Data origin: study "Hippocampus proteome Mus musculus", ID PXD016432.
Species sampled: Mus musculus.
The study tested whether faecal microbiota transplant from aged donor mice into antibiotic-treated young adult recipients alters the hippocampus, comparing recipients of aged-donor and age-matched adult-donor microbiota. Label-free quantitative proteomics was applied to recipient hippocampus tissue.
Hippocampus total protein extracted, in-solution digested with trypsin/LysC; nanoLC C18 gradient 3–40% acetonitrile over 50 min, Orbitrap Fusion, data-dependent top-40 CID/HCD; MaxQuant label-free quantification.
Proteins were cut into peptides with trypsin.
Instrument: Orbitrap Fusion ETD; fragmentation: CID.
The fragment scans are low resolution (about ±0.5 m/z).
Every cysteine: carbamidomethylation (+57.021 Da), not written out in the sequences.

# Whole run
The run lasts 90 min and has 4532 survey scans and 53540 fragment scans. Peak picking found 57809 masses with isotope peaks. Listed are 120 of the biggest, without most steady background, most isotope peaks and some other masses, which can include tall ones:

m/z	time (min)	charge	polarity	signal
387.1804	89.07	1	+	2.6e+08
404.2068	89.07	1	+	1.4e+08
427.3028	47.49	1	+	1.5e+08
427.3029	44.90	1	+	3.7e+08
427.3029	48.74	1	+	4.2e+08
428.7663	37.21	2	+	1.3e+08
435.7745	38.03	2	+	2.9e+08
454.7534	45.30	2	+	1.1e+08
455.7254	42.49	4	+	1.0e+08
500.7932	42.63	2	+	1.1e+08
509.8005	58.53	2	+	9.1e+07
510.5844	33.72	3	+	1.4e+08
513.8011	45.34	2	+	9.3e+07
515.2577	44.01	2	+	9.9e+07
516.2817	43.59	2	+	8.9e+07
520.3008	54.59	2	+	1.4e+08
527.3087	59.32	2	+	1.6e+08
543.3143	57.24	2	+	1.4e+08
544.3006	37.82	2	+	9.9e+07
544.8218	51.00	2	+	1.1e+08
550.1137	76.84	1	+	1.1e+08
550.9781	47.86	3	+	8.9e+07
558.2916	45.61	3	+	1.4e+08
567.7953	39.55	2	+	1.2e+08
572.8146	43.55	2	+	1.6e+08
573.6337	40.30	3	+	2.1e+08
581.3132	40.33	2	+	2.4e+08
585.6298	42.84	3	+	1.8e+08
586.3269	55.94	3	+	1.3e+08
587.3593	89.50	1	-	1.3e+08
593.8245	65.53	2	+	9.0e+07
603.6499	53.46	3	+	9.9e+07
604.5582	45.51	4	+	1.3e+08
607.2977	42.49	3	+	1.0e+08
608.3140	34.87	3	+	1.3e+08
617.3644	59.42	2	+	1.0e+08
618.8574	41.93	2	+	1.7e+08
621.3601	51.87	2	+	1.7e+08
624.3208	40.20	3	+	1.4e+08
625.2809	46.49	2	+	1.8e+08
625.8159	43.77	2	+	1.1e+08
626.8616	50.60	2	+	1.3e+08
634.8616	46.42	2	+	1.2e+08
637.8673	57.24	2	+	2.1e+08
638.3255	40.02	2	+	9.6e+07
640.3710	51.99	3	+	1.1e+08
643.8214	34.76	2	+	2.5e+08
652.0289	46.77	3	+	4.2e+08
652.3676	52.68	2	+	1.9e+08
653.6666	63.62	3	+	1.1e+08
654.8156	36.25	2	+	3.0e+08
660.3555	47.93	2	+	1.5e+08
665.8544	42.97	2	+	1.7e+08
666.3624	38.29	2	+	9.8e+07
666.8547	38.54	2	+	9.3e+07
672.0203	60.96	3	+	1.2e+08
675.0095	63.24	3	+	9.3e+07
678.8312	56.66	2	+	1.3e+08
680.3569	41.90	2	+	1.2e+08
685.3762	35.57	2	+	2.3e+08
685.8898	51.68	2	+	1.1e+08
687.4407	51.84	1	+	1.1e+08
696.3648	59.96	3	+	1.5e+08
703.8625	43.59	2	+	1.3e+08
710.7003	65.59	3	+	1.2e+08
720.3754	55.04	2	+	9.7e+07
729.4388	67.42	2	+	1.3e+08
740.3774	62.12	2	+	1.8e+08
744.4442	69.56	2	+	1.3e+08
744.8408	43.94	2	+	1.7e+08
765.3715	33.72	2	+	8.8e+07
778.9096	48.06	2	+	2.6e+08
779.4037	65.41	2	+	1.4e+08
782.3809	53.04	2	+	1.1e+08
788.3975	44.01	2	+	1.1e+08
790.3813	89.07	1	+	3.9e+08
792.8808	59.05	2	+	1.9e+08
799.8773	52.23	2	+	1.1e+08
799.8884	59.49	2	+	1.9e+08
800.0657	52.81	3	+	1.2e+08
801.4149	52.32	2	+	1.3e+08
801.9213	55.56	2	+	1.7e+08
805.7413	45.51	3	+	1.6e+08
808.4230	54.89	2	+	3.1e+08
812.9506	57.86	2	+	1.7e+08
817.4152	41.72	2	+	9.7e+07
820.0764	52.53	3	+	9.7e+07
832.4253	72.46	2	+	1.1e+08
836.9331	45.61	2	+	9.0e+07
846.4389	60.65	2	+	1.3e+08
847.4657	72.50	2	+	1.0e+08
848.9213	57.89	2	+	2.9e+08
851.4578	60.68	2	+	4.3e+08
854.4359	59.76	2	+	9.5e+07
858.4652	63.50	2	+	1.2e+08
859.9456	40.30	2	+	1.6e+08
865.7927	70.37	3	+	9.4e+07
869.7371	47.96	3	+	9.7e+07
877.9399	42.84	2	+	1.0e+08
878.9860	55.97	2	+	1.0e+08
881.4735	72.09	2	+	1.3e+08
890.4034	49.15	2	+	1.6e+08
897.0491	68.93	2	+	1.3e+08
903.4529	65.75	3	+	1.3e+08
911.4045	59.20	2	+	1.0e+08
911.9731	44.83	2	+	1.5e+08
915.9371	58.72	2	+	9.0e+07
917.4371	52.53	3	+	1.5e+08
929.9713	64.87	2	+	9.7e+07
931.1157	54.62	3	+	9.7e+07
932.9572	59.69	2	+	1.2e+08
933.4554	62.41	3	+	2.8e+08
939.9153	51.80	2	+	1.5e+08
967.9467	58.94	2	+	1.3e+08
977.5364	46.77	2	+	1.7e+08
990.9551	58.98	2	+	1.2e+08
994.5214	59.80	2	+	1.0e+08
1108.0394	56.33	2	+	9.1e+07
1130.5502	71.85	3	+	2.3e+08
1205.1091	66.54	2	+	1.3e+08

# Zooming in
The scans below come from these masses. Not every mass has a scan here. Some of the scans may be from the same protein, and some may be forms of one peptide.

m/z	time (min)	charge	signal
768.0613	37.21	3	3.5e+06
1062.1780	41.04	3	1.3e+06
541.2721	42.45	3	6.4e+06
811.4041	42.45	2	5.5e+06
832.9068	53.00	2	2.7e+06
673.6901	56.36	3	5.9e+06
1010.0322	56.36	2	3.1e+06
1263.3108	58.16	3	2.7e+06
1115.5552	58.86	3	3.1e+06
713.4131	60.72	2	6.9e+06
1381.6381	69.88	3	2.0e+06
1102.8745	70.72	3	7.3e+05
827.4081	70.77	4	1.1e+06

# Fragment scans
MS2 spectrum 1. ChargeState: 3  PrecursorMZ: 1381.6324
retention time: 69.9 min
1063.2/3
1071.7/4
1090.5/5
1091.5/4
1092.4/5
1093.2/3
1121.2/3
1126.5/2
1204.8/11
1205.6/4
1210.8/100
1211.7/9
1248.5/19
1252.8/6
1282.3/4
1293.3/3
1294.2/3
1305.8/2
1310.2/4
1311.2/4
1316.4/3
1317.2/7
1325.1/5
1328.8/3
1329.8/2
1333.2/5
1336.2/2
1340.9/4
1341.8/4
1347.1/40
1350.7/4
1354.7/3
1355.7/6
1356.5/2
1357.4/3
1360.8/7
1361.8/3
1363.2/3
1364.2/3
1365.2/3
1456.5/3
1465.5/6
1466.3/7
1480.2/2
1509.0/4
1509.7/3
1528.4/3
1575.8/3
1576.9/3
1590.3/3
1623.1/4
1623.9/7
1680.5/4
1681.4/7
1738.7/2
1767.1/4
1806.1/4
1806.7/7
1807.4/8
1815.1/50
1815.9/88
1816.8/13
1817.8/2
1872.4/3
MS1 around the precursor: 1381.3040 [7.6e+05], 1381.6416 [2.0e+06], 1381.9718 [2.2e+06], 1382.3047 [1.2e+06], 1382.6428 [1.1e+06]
Match: LTWIPGDDNNSPITDYVVQFEEDQ(+0.98)FQPGVWHDHSR (40%); else LTWIPGDDNNSPITDYVVQFEEDQFQ(+0.98)PGVWHDHSR (30%); else LTWIPGDDNNSPITDYVVQ(+0.98)FEEDQFQPGVWHDHSR (10%)
Source protein: Neurofascin (Nfasc, Q810U3), if the peptide is right
Explained peaks (top candidate): 1210.8 -> y31^3+; 1815.1 -> y31^2+ or b31^2+; 1248.5 -> y32^3+; 1204.8 -> y31-H2O^3+; 1090.5 -> y9; 1091.5 -> y9 isotope; 1126.5 -> b10

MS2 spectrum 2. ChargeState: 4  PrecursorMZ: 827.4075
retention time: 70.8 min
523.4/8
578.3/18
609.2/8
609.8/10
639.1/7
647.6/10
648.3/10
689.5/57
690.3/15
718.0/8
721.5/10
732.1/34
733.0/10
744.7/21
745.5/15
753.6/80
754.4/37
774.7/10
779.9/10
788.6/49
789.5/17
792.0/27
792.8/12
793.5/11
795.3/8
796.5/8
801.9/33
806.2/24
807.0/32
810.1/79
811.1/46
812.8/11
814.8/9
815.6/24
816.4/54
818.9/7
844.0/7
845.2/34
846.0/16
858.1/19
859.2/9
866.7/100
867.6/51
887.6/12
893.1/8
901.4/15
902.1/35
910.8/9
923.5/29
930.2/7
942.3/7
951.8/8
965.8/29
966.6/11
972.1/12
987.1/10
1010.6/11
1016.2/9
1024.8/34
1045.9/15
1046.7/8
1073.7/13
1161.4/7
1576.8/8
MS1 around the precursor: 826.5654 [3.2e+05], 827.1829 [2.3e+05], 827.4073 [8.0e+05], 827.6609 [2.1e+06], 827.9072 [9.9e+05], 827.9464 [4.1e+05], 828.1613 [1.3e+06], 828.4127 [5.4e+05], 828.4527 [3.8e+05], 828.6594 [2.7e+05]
Match: YDADLENKLVDWIILQCAEDIEHPPPGR (99%)
Source protein: Transgelin-3 (Tagln3, Q9R1Q8)
Explained peaks: 866.7 -> y15^2+; 753.6 -> y13^2+; 810.1 -> y14^2+; 689.5 -> y12^2+; 788.6 -> b13^2+; 732.1 -> b12^2+; 845.2 -> b14^2+; 965.8 -> b16^2+; 578.3 -> b5; 901.4 -> b15^2+; 1045.9 -> b17^2+; 1073.7 -> y18^2+; 1010.6 -> y26^3+; 1016.2 -> y17^2+; 910.8 -> y23^3+; 523.4 -> y5; 609.2 -> y11^2+; 639.1 -> b11^2+; 1161.4 -> b10

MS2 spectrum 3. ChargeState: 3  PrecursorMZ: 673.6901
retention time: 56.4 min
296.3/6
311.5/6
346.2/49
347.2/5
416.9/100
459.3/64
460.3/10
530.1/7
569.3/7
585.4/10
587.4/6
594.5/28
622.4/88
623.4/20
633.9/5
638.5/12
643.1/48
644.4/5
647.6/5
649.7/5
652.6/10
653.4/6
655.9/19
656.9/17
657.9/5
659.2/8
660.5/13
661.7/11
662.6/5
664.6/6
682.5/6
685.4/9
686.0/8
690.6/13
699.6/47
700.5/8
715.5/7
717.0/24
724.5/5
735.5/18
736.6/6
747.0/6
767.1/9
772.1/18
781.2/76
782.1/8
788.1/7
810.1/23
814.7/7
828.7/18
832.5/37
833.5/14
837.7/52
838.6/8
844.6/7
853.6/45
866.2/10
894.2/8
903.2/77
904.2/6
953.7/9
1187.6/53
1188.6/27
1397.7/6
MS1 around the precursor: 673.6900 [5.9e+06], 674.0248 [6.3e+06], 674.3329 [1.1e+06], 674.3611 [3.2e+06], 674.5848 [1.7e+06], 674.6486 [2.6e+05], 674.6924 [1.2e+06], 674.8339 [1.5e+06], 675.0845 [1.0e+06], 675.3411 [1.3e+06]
Match: LTVSWLKDDEPLYIGNR (99%)
Source protein: Neurofascin (Nfasc, Q810U3)
Explained peaks: 416.9 -> y7^2+; 622.4 -> y5; 903.2 -> y15^2+; 781.2 -> b13^2+; 459.3 -> y4; 1187.6 -> b10; 837.7 -> b14^2+; 346.2 -> y3; 643.1 -> b11^2+; 699.6 -> b12^2+; 853.6 -> y14^2+; 832.5 -> y7; 594.5 -> b10^2+; 1188.6 -> b10 isotope; 717.0 -> y12^2+; 810.1 -> y13^2+; 623.4 -> y5 isotope; 772.1 -> b13-H2O^2+; 735.5 -> y6; 828.7 -> b14-H2O^2+ or b7; 833.5 -> y7 isotope; 660.5 -> y11^2+; 690.6 -> b12-H2O^2+; 866.2 -> b15^2+; 460.3 -> y4 isotope; 585.4 -> b10-H2O^2+; 953.7 -> y16^2+; 894.2 -> y15-H2O^2+; 844.6 -> y14-H2O^2+; 736.6 -> y6 isotope; 1397.7 -> b12; 296.3 -> b3-H2O; 587.4 -> b5; 682.5 -> b6-H2O; 633.9 -> b11-H2O^2+

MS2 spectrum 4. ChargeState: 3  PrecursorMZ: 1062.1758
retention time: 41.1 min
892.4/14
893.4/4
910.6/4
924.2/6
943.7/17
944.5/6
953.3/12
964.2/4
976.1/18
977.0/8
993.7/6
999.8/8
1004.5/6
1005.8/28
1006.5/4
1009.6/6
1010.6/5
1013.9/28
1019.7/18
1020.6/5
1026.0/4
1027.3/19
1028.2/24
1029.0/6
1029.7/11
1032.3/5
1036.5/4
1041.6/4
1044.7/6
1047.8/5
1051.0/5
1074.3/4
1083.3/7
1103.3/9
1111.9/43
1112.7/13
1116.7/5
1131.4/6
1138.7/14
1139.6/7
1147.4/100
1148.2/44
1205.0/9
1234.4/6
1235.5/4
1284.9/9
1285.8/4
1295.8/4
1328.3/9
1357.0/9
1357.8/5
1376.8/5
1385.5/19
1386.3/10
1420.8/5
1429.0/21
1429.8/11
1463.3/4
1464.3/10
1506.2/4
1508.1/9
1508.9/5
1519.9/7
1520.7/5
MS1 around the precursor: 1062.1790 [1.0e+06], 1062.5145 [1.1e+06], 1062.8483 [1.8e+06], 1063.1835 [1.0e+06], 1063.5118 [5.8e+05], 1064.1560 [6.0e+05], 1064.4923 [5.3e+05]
Match: VASASGGSCDAPAPAPFNHRPGRPYCPFIK (99%)
Source protein: Drebrin (Dbn1, Q9QXS6)
Explained peaks: 1147.4 -> y20^2+; 1111.9 -> y19^2+; 1005.8 -> y28^3+; 1429.0 -> y26^2+; 1027.3 -> y17^2+; 1385.5 -> y25^2+; 976.1 -> b20^2+ or b28^3+; 943.7 -> y15^2+; 892.4 -> b10; 1464.3 -> y27^2+; 1328.3 -> y23^2+; 1508.1 -> y28^2+; 1284.9 -> y22^2+; 1205.0 -> y21^2+; 1357.0 -> y24^2+; 1519.9 -> b29^2+; 893.4 -> b10 isotope; 1463.3 -> b28^2+

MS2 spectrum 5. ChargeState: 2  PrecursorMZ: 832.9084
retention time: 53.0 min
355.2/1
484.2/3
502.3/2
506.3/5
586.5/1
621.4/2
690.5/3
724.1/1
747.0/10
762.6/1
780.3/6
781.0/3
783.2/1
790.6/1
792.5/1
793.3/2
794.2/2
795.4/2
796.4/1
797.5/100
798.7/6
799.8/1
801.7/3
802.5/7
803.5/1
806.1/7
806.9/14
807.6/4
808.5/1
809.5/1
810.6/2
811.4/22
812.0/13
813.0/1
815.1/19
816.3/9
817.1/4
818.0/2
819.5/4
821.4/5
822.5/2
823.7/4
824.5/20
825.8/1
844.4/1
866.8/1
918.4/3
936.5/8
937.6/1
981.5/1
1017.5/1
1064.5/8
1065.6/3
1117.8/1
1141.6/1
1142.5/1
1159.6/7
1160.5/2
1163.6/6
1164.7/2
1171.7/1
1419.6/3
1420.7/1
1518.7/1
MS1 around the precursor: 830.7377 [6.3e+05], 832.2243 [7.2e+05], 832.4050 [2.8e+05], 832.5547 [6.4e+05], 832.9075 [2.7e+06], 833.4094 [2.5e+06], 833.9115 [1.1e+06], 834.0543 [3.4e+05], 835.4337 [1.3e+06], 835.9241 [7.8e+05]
Match: (+43.01)-ELSEVKDSLDMEVK (85%)
Source protein: Endophilin-A1 (Sh3gl2, Q62420)
Explained peaks: 747.0 -> y13^2+; 936.5 -> y8; 1064.5 -> y9; 1159.6 -> b10; 1163.6 -> y10; 506.3 -> y4; 821.4 -> y7; 690.5 -> y12^2+; 484.2 -> b4-H2O; 1419.6 -> b12; 918.4 -> y8-H2O; 1065.6 -> y9 isotope; 1160.5 -> b10 isotope; 822.5 -> y7 isotope; 1164.7 -> y10 isotope; 937.6 -> y8 isotope; 1518.7 -> b13; 1420.7 -> b12 isotope; 844.4 -> b7

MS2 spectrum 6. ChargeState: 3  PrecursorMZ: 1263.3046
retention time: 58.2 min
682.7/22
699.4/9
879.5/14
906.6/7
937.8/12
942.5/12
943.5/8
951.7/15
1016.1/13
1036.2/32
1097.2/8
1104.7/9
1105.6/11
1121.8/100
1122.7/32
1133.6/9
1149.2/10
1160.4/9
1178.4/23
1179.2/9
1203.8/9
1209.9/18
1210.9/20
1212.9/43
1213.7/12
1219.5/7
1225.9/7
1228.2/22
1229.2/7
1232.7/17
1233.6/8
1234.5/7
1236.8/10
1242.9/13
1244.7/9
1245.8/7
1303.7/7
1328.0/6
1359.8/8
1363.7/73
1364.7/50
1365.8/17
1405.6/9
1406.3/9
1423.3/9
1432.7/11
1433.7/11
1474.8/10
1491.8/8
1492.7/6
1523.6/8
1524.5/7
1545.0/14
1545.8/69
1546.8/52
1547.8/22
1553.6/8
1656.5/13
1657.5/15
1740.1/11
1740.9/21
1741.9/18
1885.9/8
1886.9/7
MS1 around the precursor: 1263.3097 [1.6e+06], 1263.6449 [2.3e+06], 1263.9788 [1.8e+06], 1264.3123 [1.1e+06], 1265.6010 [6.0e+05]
Match: HSEEGLGPVQVVAEIPDQPEALQ(+0.98)PGPGITAAPVDSGPK (45%); else HSEEGLGPVQVVAEIPDQ(+0.98)PEALQPGPGITAAPVDSGPK (25%); else HSEEGLGPVQVVAEIPDQPEALQPGPGITAAPVDSGPK at M+1 (5%)
Source protein: Proline-rich transmembrane protein 2 (Prrt2, E9PUL5), if the peptide is right
Explained peaks (top candidate): 1121.8 -> y23^2+; 1363.7 -> y15; 1545.8 -> b15; 1546.8 -> b15 isotope; 1364.7 -> y15 isotope; 1212.9 -> b23^2+; 682.7 -> y15^2+; 1740.9 -> b17-NH3; 1741.9 -> b17-NH3 isotope; 1209.9 -> y13; 1232.7 -> b12; 879.5 -> b17^2+; 1016.1 -> y21^2+; 942.5 -> y10; 1432.7 -> b14; 1105.6 -> a11; 699.4 -> y7; 1133.6 -> b11; 1885.9 -> b18; 943.5 -> y10 isotope; 1233.6 -> b12 isotope; 1303.7 -> b13; 1886.9 -> b18 isotope; 906.6 -> b9

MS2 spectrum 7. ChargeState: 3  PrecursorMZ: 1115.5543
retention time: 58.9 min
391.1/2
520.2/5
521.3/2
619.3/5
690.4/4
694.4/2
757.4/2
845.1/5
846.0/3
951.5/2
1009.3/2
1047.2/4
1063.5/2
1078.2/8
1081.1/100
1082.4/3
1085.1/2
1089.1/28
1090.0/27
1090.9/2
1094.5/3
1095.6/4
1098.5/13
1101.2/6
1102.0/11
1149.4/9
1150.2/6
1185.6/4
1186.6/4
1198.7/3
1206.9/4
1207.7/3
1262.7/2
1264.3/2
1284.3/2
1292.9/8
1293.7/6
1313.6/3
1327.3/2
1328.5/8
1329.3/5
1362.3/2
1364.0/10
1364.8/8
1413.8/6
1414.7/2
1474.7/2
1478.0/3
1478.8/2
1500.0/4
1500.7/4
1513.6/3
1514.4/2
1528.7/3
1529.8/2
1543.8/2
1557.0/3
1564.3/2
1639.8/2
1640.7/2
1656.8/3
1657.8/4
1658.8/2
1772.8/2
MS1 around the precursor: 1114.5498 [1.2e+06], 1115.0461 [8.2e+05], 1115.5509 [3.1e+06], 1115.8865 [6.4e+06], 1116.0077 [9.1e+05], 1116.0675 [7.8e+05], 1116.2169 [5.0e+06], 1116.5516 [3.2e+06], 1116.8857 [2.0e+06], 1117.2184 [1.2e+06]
Match: (+43.01)-YLAEVAAGDDKKGIVDQSQQAYQEAFEISK (85%)
Source protein: 14-3-3 protein zeta/delta (Ywhaz, P63101)
Explained peaks: 1364.0 -> y25^2+; 1149.4 -> y20^2+; 1328.5 -> y24^2+; 1292.9 -> y23^2+; 619.3 -> b5; 520.2 -> b4; 845.1 -> b16^2+; 1185.6 -> y10; 1206.9 -> y21^2+; 690.4 -> b6; 1657.8 -> y14 isotope; 1186.6 -> y10 isotope; 1500.0 -> b27^2+; 1656.8 -> y14; 1313.6 -> y11; 1478.0 -> y27^2+; 1528.7 -> y13; 1639.8 -> y14-NH3; 1264.3 -> y22^2+; 391.1 -> b3; 1085.1 -> y19^2+; 1529.8 -> y13 isotope; 1474.7 -> b14; 1640.7 -> y14-NH3 isotope; 694.4 -> y6; 951.5 -> y8; 521.3 -> b4 isotope

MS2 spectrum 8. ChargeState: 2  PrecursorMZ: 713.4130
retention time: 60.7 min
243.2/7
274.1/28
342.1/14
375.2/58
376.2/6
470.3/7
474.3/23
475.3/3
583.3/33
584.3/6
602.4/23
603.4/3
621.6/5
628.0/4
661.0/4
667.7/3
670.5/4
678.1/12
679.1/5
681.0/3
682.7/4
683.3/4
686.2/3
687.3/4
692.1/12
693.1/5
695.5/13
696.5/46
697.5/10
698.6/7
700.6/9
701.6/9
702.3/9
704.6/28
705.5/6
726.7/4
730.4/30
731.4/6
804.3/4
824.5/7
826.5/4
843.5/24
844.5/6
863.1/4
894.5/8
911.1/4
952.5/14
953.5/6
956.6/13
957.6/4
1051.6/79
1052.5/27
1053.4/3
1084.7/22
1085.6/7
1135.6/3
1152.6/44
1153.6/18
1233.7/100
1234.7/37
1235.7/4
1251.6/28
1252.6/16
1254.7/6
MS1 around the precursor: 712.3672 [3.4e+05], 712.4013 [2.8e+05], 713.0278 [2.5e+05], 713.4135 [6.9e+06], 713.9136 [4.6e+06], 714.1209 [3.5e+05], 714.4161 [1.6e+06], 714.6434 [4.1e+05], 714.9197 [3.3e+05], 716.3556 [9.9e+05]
Match: (+43.01)-QAVQILQQVTVR (90%)
Source protein: Endophilin-A1 (Sh3gl2, Q62420)
Explained peaks: 1233.7 -> b11-H2O; 1051.6 -> b9; 375.2 -> y3; 696.5 -> b6; 1152.6 -> b10; 1234.7 -> b11-H2O isotope; 583.3 -> b5; 730.4 -> y6; 704.6 -> prec-H2O^2+; 274.1 -> y2; 1251.6 -> b11; 1052.5 -> b9 isotope; 843.5 -> y7; 474.3 -> y4; 602.4 -> y5; 1084.7 -> y9; 1153.6 -> b10 isotope; 1252.6 -> b11 isotope; 952.5 -> b8; 342.1 -> b3; 956.6 -> y8; 697.5 -> b6 isotope; 1085.6 -> y9 isotope; 243.2 -> b2; 470.3 -> b4; 824.5 -> b7; 844.5 -> y7 isotope; 953.5 -> b8 isotope; 731.4 -> y6 isotope; 376.2 -> y3 isotope; 1254.7 -> y11; 826.5 -> y7-NH3; 957.6 -> y8 isotope; 628.0 -> y11^2+; 603.4 -> y5 isotope; 475.3 -> y4 isotope; 1135.6 -> b10-NH3

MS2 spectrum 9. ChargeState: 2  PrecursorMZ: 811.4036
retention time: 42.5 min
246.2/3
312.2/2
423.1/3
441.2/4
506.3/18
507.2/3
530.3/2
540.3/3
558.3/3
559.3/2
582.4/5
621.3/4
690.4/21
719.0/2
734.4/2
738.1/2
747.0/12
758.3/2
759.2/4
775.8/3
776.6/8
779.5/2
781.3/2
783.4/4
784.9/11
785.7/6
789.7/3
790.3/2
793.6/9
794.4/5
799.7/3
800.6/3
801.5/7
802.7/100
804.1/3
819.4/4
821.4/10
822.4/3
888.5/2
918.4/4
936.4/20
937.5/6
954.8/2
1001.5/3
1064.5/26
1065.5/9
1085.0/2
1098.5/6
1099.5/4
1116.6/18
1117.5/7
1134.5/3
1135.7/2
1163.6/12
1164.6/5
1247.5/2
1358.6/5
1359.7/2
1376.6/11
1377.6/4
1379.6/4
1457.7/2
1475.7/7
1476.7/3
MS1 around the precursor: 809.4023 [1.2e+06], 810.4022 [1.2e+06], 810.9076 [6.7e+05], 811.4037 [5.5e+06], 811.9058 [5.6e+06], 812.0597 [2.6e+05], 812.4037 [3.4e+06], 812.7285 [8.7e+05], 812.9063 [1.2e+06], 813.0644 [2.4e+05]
Compared with scan 5, this peptide measures about 43.01 Da lighter. Recurring here: that scan's y4, y7, y8, y9, y10, y12^2+ and y13^2+. Moved by the same mass: scan 5's b7 to 801.5, b10 to 1116.6, b12 to 1376.6, b13 to 1475.7.
Match: ELSEVKDSLDMEVK (99%)
Source protein: Endophilin-A1 (Sh3gl2, Q62420)
Explained peaks: 802.7 -> prec-H2O^2+; 1064.5 -> y9; 690.4 -> y12^2+; 936.4 -> y8; 506.3 -> y4; 1116.6 -> b10; 1163.6 -> y10; 747.0 -> y13^2+; 1376.6 -> b12; 821.4 -> y7; 1065.5 -> y9 isotope; 1475.7 -> b13; 801.5 -> b7; 1117.5 -> b10 isotope; 1098.5 -> b10-H2O; 937.5 -> y8 isotope; 1164.6 -> y10 isotope; 1358.6 -> b12-H2O; 582.4 -> y10^2+; 1377.6 -> b12 isotope; 1379.6 -> y12; 783.4 -> b7-H2O; 918.4 -> y8-H2O; 621.3 -> y5; 441.2 -> b4-H2O; 246.2 -> y2; 558.3 -> b5; 507.2 -> y4 isotope; 540.3 -> b5-H2O; 1001.5 -> b9; 1476.7 -> b13 isotope; 822.4 -> y7 isotope; 734.4 -> y6; 530.3 -> a5; 888.5 -> b8; 1247.5 -> b11; 312.2 -> b3-H2O; 1457.7 -> b13-H2O

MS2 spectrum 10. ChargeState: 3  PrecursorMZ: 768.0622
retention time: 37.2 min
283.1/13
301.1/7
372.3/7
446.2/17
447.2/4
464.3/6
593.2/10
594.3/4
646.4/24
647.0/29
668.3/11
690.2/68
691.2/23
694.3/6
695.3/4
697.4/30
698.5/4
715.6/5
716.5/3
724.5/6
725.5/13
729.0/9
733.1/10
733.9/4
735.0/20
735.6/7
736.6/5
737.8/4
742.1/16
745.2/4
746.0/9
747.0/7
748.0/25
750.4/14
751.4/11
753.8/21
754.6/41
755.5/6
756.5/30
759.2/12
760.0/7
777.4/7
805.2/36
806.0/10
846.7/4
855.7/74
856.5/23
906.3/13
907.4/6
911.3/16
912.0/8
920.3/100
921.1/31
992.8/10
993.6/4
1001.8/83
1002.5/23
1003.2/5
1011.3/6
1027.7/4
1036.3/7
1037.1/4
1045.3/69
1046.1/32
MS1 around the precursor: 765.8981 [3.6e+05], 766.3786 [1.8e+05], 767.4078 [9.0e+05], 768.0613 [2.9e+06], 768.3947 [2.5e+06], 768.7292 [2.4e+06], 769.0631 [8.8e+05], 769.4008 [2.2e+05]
Match: (+43.01)-GLSYETTESPRPVGQVADKPK (85%)
Source protein: Reticulon-1 (Rtn1, Q8K0T0)
Explained peaks: 920.3 -> y17^2+; 1001.8 -> y18^2+; 855.7 -> y16^2+; 1045.3 -> y19^2+; 690.2 -> y13^2+; 754.6 -> y14^2+; 805.2 -> y15^2+; 697.4 -> y19^3+; 646.4 -> y12^2+; 735.0 -> y20^3+; 446.2 -> b4-H2O; 750.4 -> b14-H2O^2+; 283.1 -> b3-H2O; 906.3 -> b8-H2O; 759.2 -> b14^2+; 668.3 -> y18^3+; 593.2 -> b5; 301.1 -> b3; 777.4 -> b7-H2O; 372.3 -> y3; 694.3 -> b6; 907.4 -> b8-H2O isotope; 1011.3 -> b9; 464.3 -> b4; 447.2 -> b4-H2O isotope; 594.3 -> b5 isotope

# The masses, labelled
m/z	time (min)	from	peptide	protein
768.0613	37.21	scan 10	(+43.01)-GLSYETTESPRPVGQVADKPK	Rtn1
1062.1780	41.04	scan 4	VASASGGSCDAPAPAPFNHRPGRPYCPFIK	Dbn1
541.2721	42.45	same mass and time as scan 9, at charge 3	ELSEVKDSLDMEVK	Sh3gl2
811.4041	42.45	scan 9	ELSEVKDSLDMEVK	Sh3gl2
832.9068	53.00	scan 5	(+43.01)-ELSEVKDSLDMEVK	Sh3gl2
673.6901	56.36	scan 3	LTVSWLKDDEPLYIGNR	Nfasc
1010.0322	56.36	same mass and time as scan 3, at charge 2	LTVSWLKDDEPLYIGNR	Nfasc
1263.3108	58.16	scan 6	HSEEGLGPVQVVAEIPDQPEALQ(+0.98)PGPGITAAPVDSGPK (only a guess)	Prrt2, if the peptide is right
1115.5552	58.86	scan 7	(+43.01)-YLAEVAAGDDKKGIVDQSQQAYQEAFEISK	Ywhaz
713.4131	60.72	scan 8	(+43.01)-QAVQILQQVTVR	Sh3gl2
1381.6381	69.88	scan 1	LTWIPGDDNNSPITDYVVQFEEDQ(+0.98)FQPGVWHDHSR (only a guess)	Nfasc, if the peptide is right
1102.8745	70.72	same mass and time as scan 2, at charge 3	YDADLENKLVDWIILQCAEDIEHPPPGR	Tagln3
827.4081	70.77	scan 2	YDADLENKLVDWIILQCAEDIEHPPPGR	Tagln3

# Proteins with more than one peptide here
- Scans 5, 8 and 9: 2 peptides of Endophilin-A1 (Sh3gl2, Q62420). These scans cover residues 123-136 and 228-239 of its 352 residues.